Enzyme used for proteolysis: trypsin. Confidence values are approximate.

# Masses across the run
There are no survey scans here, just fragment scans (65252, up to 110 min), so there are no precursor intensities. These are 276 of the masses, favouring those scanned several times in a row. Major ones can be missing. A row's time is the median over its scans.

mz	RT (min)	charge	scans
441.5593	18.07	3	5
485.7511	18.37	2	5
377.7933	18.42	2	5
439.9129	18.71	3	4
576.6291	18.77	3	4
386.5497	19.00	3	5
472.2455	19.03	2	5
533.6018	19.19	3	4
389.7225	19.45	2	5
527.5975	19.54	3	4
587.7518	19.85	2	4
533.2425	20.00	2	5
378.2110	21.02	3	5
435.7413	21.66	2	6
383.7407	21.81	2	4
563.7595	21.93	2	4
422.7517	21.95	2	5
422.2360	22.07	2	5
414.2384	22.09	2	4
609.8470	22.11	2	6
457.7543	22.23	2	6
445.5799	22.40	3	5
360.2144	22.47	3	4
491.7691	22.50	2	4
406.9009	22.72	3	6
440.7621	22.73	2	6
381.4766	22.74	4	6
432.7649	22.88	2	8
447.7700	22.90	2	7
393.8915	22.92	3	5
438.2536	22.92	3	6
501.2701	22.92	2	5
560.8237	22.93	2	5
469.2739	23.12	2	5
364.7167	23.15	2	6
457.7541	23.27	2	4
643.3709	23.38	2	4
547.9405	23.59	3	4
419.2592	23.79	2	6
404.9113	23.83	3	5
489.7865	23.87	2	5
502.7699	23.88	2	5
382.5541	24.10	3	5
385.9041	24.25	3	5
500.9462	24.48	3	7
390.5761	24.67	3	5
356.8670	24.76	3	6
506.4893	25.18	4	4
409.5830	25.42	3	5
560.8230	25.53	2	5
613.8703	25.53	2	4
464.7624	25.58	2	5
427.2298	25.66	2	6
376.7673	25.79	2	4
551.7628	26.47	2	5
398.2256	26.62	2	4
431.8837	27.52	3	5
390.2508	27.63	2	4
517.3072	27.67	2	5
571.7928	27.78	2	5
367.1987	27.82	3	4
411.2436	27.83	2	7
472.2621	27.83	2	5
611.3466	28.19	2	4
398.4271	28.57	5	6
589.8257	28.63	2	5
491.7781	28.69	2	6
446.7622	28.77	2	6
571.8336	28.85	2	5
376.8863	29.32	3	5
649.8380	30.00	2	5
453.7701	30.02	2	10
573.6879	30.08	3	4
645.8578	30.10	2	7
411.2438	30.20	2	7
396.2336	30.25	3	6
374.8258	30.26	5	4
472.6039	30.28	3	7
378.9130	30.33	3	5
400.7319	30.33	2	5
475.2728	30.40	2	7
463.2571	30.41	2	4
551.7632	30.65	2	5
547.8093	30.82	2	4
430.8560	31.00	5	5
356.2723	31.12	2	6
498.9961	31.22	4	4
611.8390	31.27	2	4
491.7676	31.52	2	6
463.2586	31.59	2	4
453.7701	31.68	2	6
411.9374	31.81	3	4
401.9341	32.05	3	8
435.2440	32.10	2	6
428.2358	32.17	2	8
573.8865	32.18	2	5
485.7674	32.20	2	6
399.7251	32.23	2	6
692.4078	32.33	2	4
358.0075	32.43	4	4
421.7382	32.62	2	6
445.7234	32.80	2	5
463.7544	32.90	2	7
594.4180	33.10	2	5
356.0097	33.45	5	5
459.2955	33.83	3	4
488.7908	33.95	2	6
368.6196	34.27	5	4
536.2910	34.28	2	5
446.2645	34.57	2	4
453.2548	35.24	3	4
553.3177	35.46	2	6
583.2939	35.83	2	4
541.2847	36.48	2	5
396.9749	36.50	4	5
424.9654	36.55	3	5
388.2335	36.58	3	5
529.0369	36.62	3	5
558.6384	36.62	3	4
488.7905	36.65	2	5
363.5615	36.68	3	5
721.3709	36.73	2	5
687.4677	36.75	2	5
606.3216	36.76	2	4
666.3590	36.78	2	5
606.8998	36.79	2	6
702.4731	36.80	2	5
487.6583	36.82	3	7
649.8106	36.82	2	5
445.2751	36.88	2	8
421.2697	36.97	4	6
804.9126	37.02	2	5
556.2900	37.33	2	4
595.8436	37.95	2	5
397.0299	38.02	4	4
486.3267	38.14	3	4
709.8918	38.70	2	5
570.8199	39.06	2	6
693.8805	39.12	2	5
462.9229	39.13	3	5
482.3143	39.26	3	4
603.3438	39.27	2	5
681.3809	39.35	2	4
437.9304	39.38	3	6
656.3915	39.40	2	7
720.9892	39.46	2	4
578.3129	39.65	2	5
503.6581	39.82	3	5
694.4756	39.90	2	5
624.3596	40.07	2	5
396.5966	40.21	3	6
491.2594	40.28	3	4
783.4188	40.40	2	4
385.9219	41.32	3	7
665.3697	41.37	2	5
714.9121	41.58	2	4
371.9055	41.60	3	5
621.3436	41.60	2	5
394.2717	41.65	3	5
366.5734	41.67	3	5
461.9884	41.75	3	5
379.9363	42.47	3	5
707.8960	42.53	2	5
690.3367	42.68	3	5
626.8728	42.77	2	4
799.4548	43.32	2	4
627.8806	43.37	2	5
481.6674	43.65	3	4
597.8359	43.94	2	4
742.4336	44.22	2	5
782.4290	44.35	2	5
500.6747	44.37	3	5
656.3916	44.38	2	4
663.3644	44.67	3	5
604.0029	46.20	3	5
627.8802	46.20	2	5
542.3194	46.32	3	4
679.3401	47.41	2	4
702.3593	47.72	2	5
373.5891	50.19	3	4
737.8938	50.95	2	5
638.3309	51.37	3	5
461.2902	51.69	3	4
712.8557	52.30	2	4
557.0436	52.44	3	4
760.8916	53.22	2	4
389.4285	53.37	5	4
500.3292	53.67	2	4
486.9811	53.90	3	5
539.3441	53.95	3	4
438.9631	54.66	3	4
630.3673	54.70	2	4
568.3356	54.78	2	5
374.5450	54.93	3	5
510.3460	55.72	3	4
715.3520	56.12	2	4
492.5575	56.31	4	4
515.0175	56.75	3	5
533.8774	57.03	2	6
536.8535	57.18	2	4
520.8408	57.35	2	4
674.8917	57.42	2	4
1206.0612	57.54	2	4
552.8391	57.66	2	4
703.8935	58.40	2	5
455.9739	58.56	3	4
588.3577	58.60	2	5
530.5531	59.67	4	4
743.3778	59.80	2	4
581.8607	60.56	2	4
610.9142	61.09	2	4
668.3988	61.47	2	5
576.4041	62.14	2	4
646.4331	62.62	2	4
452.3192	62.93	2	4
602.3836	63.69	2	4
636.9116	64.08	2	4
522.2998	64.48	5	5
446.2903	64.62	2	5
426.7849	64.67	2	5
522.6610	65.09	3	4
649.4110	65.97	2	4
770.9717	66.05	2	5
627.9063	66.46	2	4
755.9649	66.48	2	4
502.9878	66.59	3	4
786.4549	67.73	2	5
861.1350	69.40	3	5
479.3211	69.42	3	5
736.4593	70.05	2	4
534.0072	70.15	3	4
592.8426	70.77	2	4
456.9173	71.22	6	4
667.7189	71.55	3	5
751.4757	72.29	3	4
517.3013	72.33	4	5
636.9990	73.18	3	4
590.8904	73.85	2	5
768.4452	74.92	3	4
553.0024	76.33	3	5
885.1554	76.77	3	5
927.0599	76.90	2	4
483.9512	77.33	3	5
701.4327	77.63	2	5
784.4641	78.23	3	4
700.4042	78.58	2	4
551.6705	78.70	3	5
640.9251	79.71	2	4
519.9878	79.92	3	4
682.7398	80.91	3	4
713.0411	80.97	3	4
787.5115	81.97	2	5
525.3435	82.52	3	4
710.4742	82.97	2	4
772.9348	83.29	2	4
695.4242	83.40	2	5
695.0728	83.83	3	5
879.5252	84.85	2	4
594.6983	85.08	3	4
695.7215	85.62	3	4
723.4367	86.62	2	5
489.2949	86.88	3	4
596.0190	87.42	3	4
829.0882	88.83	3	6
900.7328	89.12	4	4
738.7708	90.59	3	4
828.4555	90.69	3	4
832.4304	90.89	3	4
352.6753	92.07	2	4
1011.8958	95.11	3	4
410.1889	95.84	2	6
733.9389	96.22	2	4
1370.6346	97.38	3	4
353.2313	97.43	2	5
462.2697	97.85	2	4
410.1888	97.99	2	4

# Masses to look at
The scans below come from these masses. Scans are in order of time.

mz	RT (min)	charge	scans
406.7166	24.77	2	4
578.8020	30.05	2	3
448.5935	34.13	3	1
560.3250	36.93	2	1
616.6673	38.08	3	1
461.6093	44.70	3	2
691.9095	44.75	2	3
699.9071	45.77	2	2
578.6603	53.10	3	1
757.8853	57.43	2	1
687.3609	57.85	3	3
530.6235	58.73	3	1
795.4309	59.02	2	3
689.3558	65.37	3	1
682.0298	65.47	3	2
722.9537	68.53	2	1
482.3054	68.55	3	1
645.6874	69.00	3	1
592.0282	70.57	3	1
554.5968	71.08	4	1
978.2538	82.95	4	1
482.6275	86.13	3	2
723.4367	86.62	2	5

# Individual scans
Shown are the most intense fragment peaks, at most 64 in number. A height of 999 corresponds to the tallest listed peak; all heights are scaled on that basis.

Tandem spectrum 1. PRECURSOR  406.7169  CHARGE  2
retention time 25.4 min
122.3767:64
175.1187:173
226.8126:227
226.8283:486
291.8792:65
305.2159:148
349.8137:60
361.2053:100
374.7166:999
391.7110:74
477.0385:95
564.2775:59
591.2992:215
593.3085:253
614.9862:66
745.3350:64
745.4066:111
Ion assignments: nothing assigned
ID: unassigned

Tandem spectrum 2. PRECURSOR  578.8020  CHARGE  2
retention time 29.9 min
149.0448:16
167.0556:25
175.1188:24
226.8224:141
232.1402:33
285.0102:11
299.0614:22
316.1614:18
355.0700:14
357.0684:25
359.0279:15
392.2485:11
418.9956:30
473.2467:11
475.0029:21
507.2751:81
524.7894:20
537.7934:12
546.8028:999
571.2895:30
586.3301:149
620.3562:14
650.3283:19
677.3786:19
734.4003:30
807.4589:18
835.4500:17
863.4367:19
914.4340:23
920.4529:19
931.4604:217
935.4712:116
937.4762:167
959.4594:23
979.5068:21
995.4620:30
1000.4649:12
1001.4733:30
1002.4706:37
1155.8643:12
Ion assignments: {"175.1188": "y1", "650.3283": "y6", "392.2485": "b1", "507.2751": "b2", "620.3562": "b3", "677.3786": "b4", "734.4003": "b5", "835.4500": "b6", "473.2467": "y5-CH4SO", "586.3301": "y6-CH4SO", "546.8028": "p-CH4SO²⁺"}
ID: (tmtpro)-SDLGGTM(ox)R [highly likely, 90%]

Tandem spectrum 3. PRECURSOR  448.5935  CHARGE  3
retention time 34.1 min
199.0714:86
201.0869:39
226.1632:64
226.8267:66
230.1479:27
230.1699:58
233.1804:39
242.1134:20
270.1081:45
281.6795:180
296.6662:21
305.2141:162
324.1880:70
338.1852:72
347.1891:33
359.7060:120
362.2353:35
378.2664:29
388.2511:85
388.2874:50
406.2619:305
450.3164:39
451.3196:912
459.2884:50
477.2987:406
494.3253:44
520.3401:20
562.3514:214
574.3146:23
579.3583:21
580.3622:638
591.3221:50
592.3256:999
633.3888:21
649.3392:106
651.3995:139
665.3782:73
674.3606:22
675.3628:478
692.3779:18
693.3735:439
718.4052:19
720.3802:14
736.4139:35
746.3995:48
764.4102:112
Ion assignments: {"451.3196": "y1", "226.1632": "y1²⁺", "580.3622": "y2", "651.3995": "y3", "406.2619": "b1", "477.2987": "b2", "592.3256": "b3", "693.3735": "b4", "764.4102": "b5", "562.3514": "y2-H2O", "281.6795": "y2-H2O²⁺", "633.3888": "y3-H2O", "459.2884": "b2-H2O", "574.3146": "b3-H2O", "675.3628": "b4-H2O", "746.3995": "b5-H2O", "378.2664": "a1", "665.3782": "a4", "736.4139": "a5", "201.0869": "internal-AE", "305.2141": "whole tag"}
ID: (tmtpro)-TADTAEK(tmtpro) [almost certain, 99%]

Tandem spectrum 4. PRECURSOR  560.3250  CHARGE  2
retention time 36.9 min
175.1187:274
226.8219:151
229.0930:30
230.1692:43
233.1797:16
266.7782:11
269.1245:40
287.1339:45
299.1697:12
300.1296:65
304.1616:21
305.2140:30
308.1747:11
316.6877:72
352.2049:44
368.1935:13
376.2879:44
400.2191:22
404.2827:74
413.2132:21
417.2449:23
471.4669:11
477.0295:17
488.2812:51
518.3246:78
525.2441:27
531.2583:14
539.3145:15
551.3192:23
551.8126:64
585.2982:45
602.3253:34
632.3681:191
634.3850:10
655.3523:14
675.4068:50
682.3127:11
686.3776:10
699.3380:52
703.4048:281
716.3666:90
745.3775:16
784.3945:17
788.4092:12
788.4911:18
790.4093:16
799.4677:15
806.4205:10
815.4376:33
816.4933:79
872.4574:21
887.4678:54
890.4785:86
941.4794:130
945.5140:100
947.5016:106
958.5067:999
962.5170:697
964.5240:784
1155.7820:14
Ion assignments: {"175.1187": "y1", "304.1616": "y2", "417.2449": "y3", "488.2812": "y4", "602.3253": "y5", "716.3666": "y6", "404.2827": "b1", "518.3246": "b2", "632.3681": "b3", "703.4048": "b4", "816.4933": "b5", "287.1339": "y2-NH3", "400.2191": "y3-NH3", "585.2982": "y5-NH3", "699.3380": "y6-NH3", "686.3776": "b4-NH3", "799.4677": "b5-NH3", "376.2879": "a1", "675.4068": "a4", "788.4911": "a5", "551.3192": "p-H2O²⁺", "551.8126": "p-NH3²⁺", "299.1697": "internal-NAI", "300.1296": "internal-NNA", "413.2132": "internal-NNAI", "305.2140": "whole tag"}
ID: (tmtpro)-VNNAIER [almost certain, 99%]

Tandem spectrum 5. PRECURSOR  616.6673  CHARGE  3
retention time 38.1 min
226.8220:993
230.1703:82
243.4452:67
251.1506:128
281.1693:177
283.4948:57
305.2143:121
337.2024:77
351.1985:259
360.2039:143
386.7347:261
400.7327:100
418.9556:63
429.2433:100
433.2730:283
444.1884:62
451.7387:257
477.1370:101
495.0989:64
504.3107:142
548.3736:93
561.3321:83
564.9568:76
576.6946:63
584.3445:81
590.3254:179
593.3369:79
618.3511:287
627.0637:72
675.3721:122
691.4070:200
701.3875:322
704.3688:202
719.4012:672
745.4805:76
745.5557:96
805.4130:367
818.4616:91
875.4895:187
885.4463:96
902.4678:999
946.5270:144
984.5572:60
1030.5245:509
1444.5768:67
Ion assignments: {"590.3254": "y5", "704.3688": "y6", "805.4130": "y7", "902.4678": "y8", "451.7387": "y8²⁺", "1030.5245": "y10", "433.2730": "b1", "504.3107": "b2", "561.3321": "b3", "618.3511": "b4", "719.4012": "b5", "818.4616": "b6", "875.4895": "b7", "946.5270": "b8", "885.4463": "y8-NH3", "701.3875": "b5-H2O", "691.4070": "a5", "305.2143": "whole tag"}
ID: (tmtpro)-QAGGTVGAPTNSTINR [almost certain, 99%]

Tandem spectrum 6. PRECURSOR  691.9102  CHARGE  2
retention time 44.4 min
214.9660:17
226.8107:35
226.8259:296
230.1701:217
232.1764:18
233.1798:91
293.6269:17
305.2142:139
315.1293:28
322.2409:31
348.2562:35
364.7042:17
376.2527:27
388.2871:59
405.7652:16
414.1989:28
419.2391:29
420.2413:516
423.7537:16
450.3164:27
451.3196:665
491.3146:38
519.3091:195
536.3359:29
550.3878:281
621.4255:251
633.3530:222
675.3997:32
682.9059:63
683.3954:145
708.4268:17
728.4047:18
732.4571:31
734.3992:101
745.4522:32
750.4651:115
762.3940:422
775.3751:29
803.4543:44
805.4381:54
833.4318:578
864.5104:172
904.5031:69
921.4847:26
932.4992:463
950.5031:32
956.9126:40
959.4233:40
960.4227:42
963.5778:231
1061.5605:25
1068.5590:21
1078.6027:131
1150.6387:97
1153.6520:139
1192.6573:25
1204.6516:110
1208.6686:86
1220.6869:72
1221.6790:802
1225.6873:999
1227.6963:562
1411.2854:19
Ion assignments: {"451.3196": "y1", "550.3878": "y2", "621.4255": "y3", "750.4651": "y4", "864.5104": "y5", "963.5778": "y6", "420.2413": "b1", "519.3091": "b2", "633.3530": "b3", "762.3940": "b4", "833.4318": "b5", "932.4992": "b6", "732.4571": "y4-H2O", "423.7537": "y5-H2O²⁺", "491.3146": "a2", "734.3992": "a4", "805.4381": "a5", "904.5031": "a6", "682.9059": "p-H2O²⁺", "683.3954": "p-NH3²⁺", "315.1293": "internal-NEA", "414.1989": "internal-VNEA", "305.2142": "whole tag"}
ID: (tmtpro)-DVNEAVK(tmtpro) [almost certain, 99%]

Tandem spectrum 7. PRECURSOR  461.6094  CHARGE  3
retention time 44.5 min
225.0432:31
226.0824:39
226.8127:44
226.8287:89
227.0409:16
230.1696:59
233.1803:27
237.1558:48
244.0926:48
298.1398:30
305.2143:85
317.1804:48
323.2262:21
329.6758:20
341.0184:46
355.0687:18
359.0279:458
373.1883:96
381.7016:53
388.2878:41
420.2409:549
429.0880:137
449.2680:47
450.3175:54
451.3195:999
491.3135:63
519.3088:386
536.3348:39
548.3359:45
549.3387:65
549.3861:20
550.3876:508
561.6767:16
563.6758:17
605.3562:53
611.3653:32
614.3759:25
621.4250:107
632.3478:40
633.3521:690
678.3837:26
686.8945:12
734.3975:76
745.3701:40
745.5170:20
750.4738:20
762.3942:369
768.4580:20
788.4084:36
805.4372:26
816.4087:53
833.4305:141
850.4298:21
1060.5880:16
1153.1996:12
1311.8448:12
Same neutral mass as scan 6, at another charge and at about the same time. The peaks in common include scan 6's b2, b3, b4, b5, y1, y2, y3 and y4.
Ion assignments: {"451.3195": "y1", "550.3876": "y2", "621.4250": "y3", "750.4738": "y4", "420.2409": "b1", "519.3088": "b2", "633.3521": "b3", "762.3942": "b4", "833.4305": "b5", "745.3701": "b4-NH3", "816.4087": "b5-NH3", "491.3135": "a2", "605.3562": "a3", "734.3975": "a4", "805.4372": "a5", "226.0824": "internal-NE-H2O", "244.0926": "internal-NE", "305.2143": "whole tag"}
ID: (tmtpro)-DVNEAVK(tmtpro) [almost certain, 99%]

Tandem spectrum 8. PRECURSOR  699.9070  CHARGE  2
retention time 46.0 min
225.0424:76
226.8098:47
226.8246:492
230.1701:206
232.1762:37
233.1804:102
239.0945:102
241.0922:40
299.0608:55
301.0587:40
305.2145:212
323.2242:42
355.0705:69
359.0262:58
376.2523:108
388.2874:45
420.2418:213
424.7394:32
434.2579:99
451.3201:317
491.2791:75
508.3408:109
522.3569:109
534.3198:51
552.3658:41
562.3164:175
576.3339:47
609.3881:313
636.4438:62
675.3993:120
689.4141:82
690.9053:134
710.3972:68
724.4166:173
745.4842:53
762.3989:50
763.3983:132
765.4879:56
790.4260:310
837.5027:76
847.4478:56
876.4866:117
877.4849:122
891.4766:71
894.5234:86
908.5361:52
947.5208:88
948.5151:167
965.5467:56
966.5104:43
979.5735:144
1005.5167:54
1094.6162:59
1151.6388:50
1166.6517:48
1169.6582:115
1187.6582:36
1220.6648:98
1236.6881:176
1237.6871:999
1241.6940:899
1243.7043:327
Ion assignments: {"451.3201": "y1", "552.3658": "y2", "609.3881": "y3", "724.4166": "y4", "837.5027": "y5", "908.5361": "y6", "979.5735": "y7", "420.2418": "b1", "491.2791": "b2", "562.3164": "b3", "675.3993": "b4", "790.4260": "b5", "847.4478": "b6", "534.3198": "a3", "690.9053": "p-H2O²⁺", "305.2145": "whole tag"}
ID: (tmtpro)-DAALDGTK(tmtpro) [almost certain, 99%]
Probably mixed in: (tmtpro)-EAALSDGK(tmtpro) (2+), giving y2 508.3408, b3 576.3339, b4 689.4141, y4 710.3972, b6 891.4766, y6 894.5234

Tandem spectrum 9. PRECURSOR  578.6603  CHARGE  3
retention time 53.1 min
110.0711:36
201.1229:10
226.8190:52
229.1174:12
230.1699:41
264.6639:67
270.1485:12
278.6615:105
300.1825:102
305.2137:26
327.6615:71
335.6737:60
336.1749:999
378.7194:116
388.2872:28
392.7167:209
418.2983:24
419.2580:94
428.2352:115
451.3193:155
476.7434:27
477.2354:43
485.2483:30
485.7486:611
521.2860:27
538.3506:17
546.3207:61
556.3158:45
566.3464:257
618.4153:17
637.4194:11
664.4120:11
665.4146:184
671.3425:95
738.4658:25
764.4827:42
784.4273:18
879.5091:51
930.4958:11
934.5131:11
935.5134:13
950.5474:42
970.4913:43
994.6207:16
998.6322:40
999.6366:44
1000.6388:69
Ion assignments: {"451.3193": "y1", "566.3464": "y2", "665.4146": "y3", "764.4827": "y4", "879.5091": "y5", "950.5474": "y6", "419.2580": "b1", "556.3158": "b2", "278.6615": "b2²⁺", "671.3425": "b3", "336.1749": "b3²⁺", "784.4273": "b4", "392.7167": "b4²⁺", "428.2352": "b5²⁺", "970.4913": "b6", "485.7486": "b6²⁺", "270.1485": "b2-NH3²⁺", "327.6615": "b3-NH3²⁺", "476.7434": "b6-H2O²⁺", "477.2354": "b6-NH3²⁺", "201.1229": "internal-DI-CO", "229.1174": "internal-DI", "110.0711": "immonium H", "305.2137": "whole tag"}
ID: (tmtpro)-NHDIADVVDK(tmtpro) [almost certain, 99%]

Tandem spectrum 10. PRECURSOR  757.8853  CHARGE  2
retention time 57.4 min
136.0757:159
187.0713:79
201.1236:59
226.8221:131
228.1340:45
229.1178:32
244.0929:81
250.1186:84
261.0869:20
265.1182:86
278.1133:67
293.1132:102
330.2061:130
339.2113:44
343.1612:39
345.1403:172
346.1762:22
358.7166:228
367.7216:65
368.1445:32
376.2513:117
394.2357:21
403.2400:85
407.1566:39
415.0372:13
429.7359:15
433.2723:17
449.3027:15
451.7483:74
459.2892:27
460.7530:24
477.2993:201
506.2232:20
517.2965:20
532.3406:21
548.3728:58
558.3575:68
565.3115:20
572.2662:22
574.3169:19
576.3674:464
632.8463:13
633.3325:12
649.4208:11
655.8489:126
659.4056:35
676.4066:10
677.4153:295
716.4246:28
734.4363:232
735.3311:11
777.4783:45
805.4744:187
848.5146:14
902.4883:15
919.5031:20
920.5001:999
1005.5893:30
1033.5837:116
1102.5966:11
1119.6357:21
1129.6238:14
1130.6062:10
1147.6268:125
Ion assignments: {"368.1445": "y3", "376.2513": "b1", "477.2993": "b2", "576.3674": "b3", "677.4153": "b4", "734.4363": "b5", "805.4744": "b6", "920.5001": "b7", "1033.5837": "b8", "1147.6268": "b9", "187.0713": "y2-H2O", "459.2892": "b2-H2O", "558.3575": "b3-H2O", "659.4056": "b4-H2O", "716.4246": "b5-H2O", "902.4883": "b7-H2O", "1129.6238": "b9-H2O", "1130.6062": "b9-NH3", "449.3027": "a2", "548.3728": "a3", "649.4208": "a4", "777.4783": "a6", "1005.5893": "a8", "1119.6357": "a9", "201.1236": "internal-TV", "228.1340": "internal-LN", "229.1178": "internal-DL", "244.0929": "internal-GAD", "250.1186": "internal-NY-CO", "265.1182": "internal-YE-CO", "278.1133": "internal-NY", "293.1132": "internal-YE", "343.1612": "internal-DLN", "345.1403": "internal-TGAD", "407.1566": "internal-NYE", "506.2232": "internal-DLNY", "136.0757": "immonium Y"}
ID: (tmtpro)-ATVTGADLNYEG [almost certain, 99%]

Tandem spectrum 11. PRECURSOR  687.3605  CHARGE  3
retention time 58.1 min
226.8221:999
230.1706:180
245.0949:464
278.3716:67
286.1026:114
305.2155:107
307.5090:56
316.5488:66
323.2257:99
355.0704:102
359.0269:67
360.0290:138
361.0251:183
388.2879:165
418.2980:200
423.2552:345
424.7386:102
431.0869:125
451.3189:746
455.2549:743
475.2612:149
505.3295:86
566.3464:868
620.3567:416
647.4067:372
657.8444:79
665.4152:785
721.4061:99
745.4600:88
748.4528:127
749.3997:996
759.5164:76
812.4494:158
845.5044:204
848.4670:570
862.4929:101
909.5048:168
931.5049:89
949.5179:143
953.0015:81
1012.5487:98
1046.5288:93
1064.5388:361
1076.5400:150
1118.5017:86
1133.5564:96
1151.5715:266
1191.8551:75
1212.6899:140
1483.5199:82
Ion assignments: {"451.3189": "y1", "566.3464": "y2", "665.4152": "y3", "812.4494": "y4", "909.5048": "y5", "455.2549": "y5²⁺", "418.2980": "b1", "505.3295": "b2", "620.3567": "b3", "749.3997": "b4", "848.4670": "b5", "949.5179": "b6", "1064.5388": "b7", "1151.5715": "b8", "647.4067": "y3-H2O", "748.4528": "y4-CH4SO", "845.5044": "y5-CH4SO", "423.2552": "y5-CH4SO²⁺", "931.5049": "b6-H2O", "1046.5288": "b7-H2O", "1133.5564": "b8-H2O", "721.4061": "a4", "245.0949": "internal-PM(ox)", "305.2155": "whole tag"}
ID: (tmtpro)-LSDEVTDSPM(ox)VDK(tmtpro) [almost certain, 99%]

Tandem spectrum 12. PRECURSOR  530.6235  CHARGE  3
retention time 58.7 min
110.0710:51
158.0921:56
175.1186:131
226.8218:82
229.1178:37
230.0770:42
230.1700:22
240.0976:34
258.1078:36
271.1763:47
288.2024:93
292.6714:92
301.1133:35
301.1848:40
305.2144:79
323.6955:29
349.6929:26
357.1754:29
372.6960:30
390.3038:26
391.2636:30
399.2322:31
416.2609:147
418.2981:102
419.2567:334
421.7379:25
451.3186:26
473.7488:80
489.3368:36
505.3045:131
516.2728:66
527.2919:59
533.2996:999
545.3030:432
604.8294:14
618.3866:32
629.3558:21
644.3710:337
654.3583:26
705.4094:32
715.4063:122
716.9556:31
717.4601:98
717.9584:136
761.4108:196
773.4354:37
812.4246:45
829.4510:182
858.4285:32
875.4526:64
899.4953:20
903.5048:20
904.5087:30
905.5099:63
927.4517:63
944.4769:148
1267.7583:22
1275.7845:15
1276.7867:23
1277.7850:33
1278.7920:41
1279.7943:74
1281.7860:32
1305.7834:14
Ion assignments: {"175.1186": "y1", "288.2024": "y2", "416.2609": "y3", "545.3030": "y4", "644.3710": "y5", "715.4063": "y6", "829.4510": "y7", "944.4769": "y8", "419.2567": "b1", "533.2996": "b2", "761.4108": "b4", "875.4526": "b5", "158.0921": "y1-NH3", "271.1763": "y2-NH3", "399.2322": "y3-NH3", "527.2919": "y4-H2O", "349.6929": "y6-NH3²⁺", "812.4246": "y7-NH3", "927.4517": "y8-NH3", "516.2728": "b2-NH3", "629.3558": "b3-NH3", "858.4285": "b5-NH3", "391.2636": "a1", "505.3045": "a2", "618.3866": "a3", "229.1178": "internal-LD", "230.0770": "internal-DN", "240.0976": "internal-EQ-H2O", "258.1078": "internal-EQ", "301.1133": "internal-DNA", "357.1754": "internal-VEQ", "305.2144": "whole tag"}
ID: (tmtpro)-NNLDNAVEQLR [almost certain, 99%]

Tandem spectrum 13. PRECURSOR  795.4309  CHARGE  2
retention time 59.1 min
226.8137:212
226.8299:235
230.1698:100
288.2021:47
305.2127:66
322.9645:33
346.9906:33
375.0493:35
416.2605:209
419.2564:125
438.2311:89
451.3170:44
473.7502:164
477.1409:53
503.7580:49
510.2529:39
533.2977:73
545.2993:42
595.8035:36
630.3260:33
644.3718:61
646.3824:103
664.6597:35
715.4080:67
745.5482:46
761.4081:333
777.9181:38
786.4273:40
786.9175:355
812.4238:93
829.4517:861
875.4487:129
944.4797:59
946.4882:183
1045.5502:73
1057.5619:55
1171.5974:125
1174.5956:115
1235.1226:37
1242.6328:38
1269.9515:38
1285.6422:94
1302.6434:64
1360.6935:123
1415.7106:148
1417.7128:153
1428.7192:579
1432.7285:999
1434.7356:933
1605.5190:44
The same neutral mass as scan 12, at another charge and at about the same time. The peaks in common include that scan's b5, y2, y3, y4, y5, y6, y7 and y8.
Ion assignments: {"288.2021": "y2", "416.2605": "y3", "545.2993": "y4", "644.3718": "y5", "715.4080": "y6", "829.4517": "y7", "944.4797": "y8", "1057.5619": "y9", "1171.5974": "y10", "419.2564": "b1", "533.2977": "b2", "646.3824": "b3", "761.4081": "b4", "875.4487": "b5", "946.4882": "b6", "1045.5502": "b7", "1174.5956": "b8", "1302.6434": "b9", "812.4238": "y7-NH3", "1285.6422": "b9-NH3", "786.4273": "p-H2O²⁺", "786.9175": "p-NH3²⁺", "305.2127": "whole tag"}
ID: (tmtpro)-NNLDNAVEQLR [almost certain, 99%]

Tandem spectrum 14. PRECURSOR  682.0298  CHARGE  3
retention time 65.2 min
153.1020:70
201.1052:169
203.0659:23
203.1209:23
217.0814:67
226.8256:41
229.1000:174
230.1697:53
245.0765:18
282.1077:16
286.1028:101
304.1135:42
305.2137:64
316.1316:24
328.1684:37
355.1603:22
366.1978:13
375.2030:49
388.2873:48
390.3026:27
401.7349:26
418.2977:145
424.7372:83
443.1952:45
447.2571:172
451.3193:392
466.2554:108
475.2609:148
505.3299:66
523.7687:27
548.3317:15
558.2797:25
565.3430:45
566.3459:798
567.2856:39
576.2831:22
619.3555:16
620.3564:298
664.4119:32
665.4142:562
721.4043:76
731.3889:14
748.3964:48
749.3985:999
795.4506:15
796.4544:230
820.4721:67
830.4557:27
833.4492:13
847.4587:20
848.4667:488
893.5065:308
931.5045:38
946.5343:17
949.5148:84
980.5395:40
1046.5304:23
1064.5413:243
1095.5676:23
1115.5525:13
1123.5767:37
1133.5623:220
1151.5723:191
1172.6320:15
Compared with scan 11, the neutral mass is about 15.99 Da lighter. Recurring here: scan 11's b4, b5, b6, b7, b8, y1, y2 and y3. Moved by the same mass, divided by the ion's charge: that scan's y4 to 796.4544, y5 to 893.5065, y5²⁺ to 447.2571.
Ion assignments: {"451.3193": "y1", "566.3459": "y2", "665.4142": "y3", "796.4544": "y4", "893.5065": "y5", "447.2571": "y5²⁺", "980.5395": "y6", "1095.5676": "y7", "418.2977": "b1", "505.3299": "b2", "620.3564": "b3", "749.3985": "b4", "848.4667": "b5", "949.5148": "b6", "1064.5413": "b7", "1151.5723": "b8", "548.3317": "y2-H2O", "731.3889": "b4-H2O", "830.4557": "b5-H2O", "931.5045": "b6-H2O", "1046.5304": "b7-H2O", "1133.5623": "b8-H2O", "390.3026": "a1", "721.4043": "a4", "820.4721": "a5", "1123.5767": "a8", "201.1052": "internal-PM-CO", "203.0659": "internal-SD", "217.0814": "internal-TD", "229.1000": "internal-PM", "245.0765": "internal-DE", "286.1028": "internal-TDS-H2O", "304.1135": "internal-TDS", "316.1316": "internal-SPM", "328.1684": "internal-PMV", "443.1952": "internal-PMVD", "305.2137": "whole tag"}
ID: (tmtpro)-LSDEVTDSPMVDK(tmtpro) [almost certain, 99%]

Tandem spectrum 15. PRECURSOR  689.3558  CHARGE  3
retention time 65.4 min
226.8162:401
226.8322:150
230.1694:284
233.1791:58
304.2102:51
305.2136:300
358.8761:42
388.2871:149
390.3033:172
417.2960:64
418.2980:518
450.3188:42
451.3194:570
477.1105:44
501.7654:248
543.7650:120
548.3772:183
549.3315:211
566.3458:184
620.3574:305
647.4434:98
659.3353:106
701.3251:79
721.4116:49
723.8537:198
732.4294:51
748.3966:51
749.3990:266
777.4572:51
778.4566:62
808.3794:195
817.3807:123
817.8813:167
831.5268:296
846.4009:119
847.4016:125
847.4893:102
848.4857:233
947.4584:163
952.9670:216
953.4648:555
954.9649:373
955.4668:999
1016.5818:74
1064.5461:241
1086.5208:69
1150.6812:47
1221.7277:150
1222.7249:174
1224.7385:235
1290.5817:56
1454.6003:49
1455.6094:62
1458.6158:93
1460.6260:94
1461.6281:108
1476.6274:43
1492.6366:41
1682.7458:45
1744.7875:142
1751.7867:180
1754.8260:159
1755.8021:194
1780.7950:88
Compared with scan 14, the neutral mass is about 21.98 Da heavier. Shared peaks include that scan's b1, b3, b4, y1 and y2. Moved by the same mass: that scan's b7 to 1086.5208.
Ion assignments: {"451.3194": "y1", "566.3458": "y2", "659.3353": "y9²⁺", "723.8537": "y10²⁺", "418.2980": "b1", "620.3574": "b3", "749.3990": "b4", "1086.5208": "b7", "390.3033": "a1", "305.2136": "whole tag"}
ID: (tmtpro)-LSDEVTDSPMVDK(tmtpro) with a sodium ion in place of a proton (+21.982 Da) (unlocalised) [highly likely, 90%]

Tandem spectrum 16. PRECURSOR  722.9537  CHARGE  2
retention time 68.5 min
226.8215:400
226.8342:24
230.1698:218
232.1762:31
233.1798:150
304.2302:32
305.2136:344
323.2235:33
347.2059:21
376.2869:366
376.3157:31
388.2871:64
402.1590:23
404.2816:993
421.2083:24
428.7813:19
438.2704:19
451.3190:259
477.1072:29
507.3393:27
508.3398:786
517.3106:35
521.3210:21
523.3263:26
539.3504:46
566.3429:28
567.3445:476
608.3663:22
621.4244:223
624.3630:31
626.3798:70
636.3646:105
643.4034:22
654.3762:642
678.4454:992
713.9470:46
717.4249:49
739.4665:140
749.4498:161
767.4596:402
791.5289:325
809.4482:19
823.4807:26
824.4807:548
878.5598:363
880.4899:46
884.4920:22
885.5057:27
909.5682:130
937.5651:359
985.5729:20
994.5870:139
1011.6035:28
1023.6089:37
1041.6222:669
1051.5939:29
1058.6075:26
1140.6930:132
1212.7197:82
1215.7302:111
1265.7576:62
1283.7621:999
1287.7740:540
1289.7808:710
Ion assignments: {"451.3190": "y1", "508.3398": "y2", "621.4244": "y3", "678.4454": "y4", "791.5289": "y5", "878.5598": "y6", "1041.6222": "y7", "404.2816": "b1", "567.3445": "b2", "654.3762": "b3", "767.4596": "b4", "824.4807": "b5", "937.5651": "b6", "994.5870": "b7", "1023.6089": "y7-H2O", "636.3646": "b3-H2O", "749.4498": "b4-H2O", "376.2869": "a1", "539.3504": "a2", "626.3798": "a3", "739.4665": "a4", "909.5682": "a6", "713.9470": "p-H2O²⁺", "421.2083": "internal-YSIG", "305.2136": "whole tag"}
ID: (tmtpro)-VYSIGIGK(tmtpro) [almost certain, 99%]

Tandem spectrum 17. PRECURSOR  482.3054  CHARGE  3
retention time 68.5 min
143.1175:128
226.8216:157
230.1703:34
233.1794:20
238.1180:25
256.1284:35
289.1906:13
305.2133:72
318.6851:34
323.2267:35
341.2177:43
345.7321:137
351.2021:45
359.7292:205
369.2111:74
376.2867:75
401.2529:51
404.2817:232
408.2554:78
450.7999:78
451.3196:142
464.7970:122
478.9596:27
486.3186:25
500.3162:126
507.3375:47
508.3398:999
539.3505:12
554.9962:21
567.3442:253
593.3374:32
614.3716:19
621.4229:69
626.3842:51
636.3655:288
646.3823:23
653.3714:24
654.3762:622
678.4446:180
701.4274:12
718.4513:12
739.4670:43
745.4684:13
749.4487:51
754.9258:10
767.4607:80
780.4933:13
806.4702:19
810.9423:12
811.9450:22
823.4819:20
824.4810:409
Same neutral mass as scan 16, in a different charge state and at about the same time. Shared peaks include that scan's b2, b3, b4, b5, y1, y2, y3 and y4.
Ion assignments: {"451.3196": "y1", "508.3398": "y2", "621.4229": "y3", "678.4446": "y4", "404.2817": "b1", "567.3442": "b2", "654.3762": "b3", "767.4607": "b4", "824.4810": "b5", "636.3655": "b3-H2O", "749.4487": "b4-H2O", "806.4702": "b5-H2O", "376.2867": "a1", "539.3505": "a2", "626.3842": "a3", "739.4670": "a4", "341.2177": "internal-IGIG", "305.2133": "whole tag"}
ID: (tmtpro)-VYSIGIGK(tmtpro) [almost certain, 99%]

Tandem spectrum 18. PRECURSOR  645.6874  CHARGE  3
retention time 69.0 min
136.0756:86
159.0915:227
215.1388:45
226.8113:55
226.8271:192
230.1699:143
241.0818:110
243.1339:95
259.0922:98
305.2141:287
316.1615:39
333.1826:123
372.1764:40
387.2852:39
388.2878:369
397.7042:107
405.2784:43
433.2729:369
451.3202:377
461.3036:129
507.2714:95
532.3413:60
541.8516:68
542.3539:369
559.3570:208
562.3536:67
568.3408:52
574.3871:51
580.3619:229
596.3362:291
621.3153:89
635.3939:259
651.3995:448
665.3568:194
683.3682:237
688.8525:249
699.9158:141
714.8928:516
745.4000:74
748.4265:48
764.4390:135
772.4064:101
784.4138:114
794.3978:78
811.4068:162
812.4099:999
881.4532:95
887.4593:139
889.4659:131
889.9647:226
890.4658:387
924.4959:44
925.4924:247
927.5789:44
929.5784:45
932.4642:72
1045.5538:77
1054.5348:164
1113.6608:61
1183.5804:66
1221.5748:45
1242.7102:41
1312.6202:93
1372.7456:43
Ion assignments: {"333.1826": "y3", "559.3570": "y5", "932.4642": "y8", "1045.5538": "y9", "714.8928": "y12²⁺", "772.4064": "y13²⁺", "507.2714": "b2", "621.3153": "b3", "688.8525": "b9²⁺", "745.4000": "b10²⁺", "316.1615": "y3-NH3", "305.2141": "whole tag"}
ID: (tmtpro)-SN(deam)NIRIEEDLLGTR [almost certain, 99%]

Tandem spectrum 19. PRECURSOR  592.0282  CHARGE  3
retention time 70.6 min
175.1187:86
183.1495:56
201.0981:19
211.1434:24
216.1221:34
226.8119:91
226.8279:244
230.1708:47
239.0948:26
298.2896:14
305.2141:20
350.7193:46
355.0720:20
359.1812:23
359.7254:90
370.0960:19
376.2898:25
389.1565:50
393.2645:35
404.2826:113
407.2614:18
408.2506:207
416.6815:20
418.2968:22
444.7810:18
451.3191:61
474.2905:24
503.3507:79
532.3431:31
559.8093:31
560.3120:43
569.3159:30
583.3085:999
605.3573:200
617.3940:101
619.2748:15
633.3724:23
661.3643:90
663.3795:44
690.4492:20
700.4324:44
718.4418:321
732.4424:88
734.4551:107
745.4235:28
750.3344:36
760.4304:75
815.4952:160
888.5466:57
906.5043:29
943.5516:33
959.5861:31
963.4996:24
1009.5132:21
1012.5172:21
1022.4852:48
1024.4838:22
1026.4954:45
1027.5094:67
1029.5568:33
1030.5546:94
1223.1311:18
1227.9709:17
Ion assignments: {"451.3191": "y1", "605.3573": "y3", "359.7254": "y4²⁺", "815.4952": "y5", "408.2506": "y5²⁺", "943.5516": "y7", "404.2826": "b1", "503.3507": "b2", "617.3940": "b3", "718.4418": "b4", "888.5466": "b6", "959.5861": "b7", "350.7193": "y4-H2O²⁺", "700.4324": "b4-H2O", "376.2898": "a1", "690.4492": "a4", "305.2141": "whole tag"}
ID: (tmtpro)-VVNTLGAPID(-h2o)GK(tmtpro) [more likely than not, 80%]

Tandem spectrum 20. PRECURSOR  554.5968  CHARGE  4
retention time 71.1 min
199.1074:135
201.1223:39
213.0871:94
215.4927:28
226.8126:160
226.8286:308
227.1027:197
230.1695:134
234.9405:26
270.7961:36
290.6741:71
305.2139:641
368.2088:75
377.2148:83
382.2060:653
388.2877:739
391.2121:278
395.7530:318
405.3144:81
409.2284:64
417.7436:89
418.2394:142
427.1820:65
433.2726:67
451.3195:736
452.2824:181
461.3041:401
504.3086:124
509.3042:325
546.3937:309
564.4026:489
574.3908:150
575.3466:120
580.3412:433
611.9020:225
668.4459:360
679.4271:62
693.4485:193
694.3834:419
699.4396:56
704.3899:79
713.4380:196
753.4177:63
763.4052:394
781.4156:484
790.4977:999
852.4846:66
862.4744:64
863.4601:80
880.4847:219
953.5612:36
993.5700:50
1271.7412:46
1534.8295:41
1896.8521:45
Ion assignments: {"451.3195": "y1", "564.4026": "y2", "693.4485": "y3", "790.4977": "y4", "395.7530": "y4²⁺", "611.9020": "y5²⁺", "668.4459": "y6²⁺", "452.2824": "b1", "509.3042": "b2", "580.3412": "b3", "694.3834": "b4", "781.4156": "b5", "880.4847": "b6", "993.5700": "b7", "713.4380": "b8²⁺", "546.3937": "y2-H2O", "763.4052": "b5-H2O", "862.4744": "b6-H2O", "863.4601": "b6-NH3", "753.4177": "a5", "852.4846": "a6", "199.1074": "internal-PE-CO", "227.1027": "internal-PE", "305.2139": "whole tag"}
ID: (tmtpro)-FGANSVLK(tmtpro)PEIK(tmtpro) [almost certain, 99%]

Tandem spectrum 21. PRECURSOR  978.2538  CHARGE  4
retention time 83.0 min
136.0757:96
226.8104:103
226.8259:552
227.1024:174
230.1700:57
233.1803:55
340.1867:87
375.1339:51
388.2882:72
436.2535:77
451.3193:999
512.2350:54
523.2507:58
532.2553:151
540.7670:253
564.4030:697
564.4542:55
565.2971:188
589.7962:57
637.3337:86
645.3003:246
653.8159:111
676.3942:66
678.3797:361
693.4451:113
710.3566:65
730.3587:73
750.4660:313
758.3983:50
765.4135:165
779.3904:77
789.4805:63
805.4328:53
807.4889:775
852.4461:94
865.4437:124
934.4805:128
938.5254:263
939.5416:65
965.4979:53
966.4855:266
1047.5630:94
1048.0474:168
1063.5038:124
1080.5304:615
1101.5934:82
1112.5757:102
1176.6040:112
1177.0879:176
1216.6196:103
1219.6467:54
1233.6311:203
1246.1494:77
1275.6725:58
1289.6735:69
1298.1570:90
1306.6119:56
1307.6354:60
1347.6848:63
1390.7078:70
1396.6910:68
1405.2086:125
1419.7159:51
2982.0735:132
Ion assignments: {"451.3193": "y1", "564.4030": "y2", "693.4451": "y3", "750.4660": "y4", "807.4889": "y5", "938.5254": "y6", "1101.5934": "y7", "1216.6196": "y8", "1246.1494": "y17²⁺", "436.2535": "b1", "565.2971": "b2", "678.3797": "b3", "765.4135": "b4", "852.4461": "b5", "966.4855": "b6", "1080.5304": "b7", "1306.6119": "b9", "1419.7159": "b10", "1048.0474": "b14²⁺", "1112.5757": "b15²⁺", "1177.0879": "b16²⁺", "1233.6311": "b17²⁺", "1298.1570": "b18²⁺", "1347.6848": "b19²⁺", "1405.2086": "b20²⁺", "789.4805": "y5-H2O", "1063.5038": "b7-NH3", "1396.6910": "b20-NH3²⁺", "227.1024": "internal-PE", "340.1867": "internal-PEL", "375.1339": "internal-MGGE", "512.2350": "internal-PELGD", "676.3942": "internal-GDAK(tmtpro)", "136.0757": "immonium Y"}
ID: (tmtpro)-MEISSNNPELGDAK(tmtpro)EEIEVDYMGGEIK(tmtpro) [almost certain, 99%]

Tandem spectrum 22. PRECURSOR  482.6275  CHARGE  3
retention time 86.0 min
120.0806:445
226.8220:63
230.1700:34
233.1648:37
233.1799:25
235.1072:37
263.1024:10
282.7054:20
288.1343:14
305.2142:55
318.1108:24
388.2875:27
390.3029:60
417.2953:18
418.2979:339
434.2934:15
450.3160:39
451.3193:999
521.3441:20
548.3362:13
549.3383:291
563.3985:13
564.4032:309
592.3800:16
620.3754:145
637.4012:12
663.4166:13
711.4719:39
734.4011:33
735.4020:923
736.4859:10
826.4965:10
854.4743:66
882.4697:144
Ion assignments: {"451.3193": "y1", "564.4032": "y2", "282.7054": "y2²⁺", "711.4719": "y3", "826.4965": "y4", "418.2979": "b1", "549.3383": "b2", "620.3754": "b3", "735.4020": "b4", "882.4697": "b5", "434.2934": "y1-NH3", "390.3029": "a1", "521.3441": "a2", "592.3800": "a3", "854.4743": "a5", "235.1072": "internal-DF-CO", "263.1024": "internal-DF", "318.1108": "internal-MAD", "120.0806": "immonium F", "305.2142": "whole tag"}
ID: (tmtpro)-LMADFLK(tmtpro) [almost certain, 99%]

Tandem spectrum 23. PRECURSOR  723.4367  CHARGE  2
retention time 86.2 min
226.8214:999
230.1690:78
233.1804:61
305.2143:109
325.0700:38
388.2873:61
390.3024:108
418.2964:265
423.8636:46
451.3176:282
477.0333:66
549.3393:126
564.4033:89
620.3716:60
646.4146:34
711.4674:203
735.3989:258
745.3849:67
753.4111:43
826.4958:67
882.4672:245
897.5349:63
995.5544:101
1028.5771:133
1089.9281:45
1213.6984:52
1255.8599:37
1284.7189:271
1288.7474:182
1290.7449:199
Same neutral mass as scan 22, in a different charge state and at about the same time. The peaks in common include scan 22's b2, b3, b4, b5, y1, y2, y3 and y4.
Ion assignments: {"451.3176": "y1", "564.4033": "y2", "711.4674": "y3", "826.4958": "y4", "897.5349": "y5", "1028.5771": "y6", "418.2964": "b1", "549.3393": "b2", "620.3716": "b3", "735.3989": "b4", "882.4672": "b5", "995.5544": "b6", "390.3024": "a1", "305.2143": "whole tag"}
ID: (tmtpro)-LMADFLK(tmtpro) [almost certain, 99%]

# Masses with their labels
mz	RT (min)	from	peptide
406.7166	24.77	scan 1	unlabelled
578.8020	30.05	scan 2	(tmtpro)-SDLGGTM(ox)R
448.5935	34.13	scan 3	(tmtpro)-TADTAEK(tmtpro)
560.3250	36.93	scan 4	(tmtpro)-VNNAIER
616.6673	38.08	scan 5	(tmtpro)-QAGGTVGAPTNSTINR
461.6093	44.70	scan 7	(tmtpro)-DVNEAVK(tmtpro)
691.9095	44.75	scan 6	(tmtpro)-DVNEAVK(tmtpro)
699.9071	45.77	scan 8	(tmtpro)-DAALDGTK(tmtpro)
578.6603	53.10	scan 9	(tmtpro)-NHDIADVVDK(tmtpro)
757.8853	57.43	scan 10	(tmtpro)-ATVTGADLNYEG
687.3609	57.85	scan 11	(tmtpro)-LSDEVTDSPM(ox)VDK(tmtpro)
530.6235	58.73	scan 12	(tmtpro)-NNLDNAVEQLR
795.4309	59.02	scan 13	(tmtpro)-NNLDNAVEQLR
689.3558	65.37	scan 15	(tmtpro)-LSDEVTDSPMVDK(tmtpro) and a sodium ion in place of a proton (+21.982 Da), position not fixed by the fragments
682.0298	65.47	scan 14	(tmtpro)-LSDEVTDSPMVDK(tmtpro)
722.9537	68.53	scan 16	(tmtpro)-VYSIGIGK(tmtpro)
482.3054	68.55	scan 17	(tmtpro)-VYSIGIGK(tmtpro)
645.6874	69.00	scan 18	(tmtpro)-SN(deam)NIRIEEDLLGTR
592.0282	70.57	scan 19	(tmtpro)-VVNTLGAPID(-h2o)GK(tmtpro) (uncertain)
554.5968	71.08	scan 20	(tmtpro)-FGANSVLK(tmtpro)PEIK(tmtpro)
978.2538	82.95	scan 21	(tmtpro)-MEISSNNPELGDAK(tmtpro)EEIEVDYMGGEIK(tmtpro)
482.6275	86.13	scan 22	(tmtpro)-LMADFLK(tmtpro)
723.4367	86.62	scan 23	(tmtpro)-LMADFLK(tmtpro)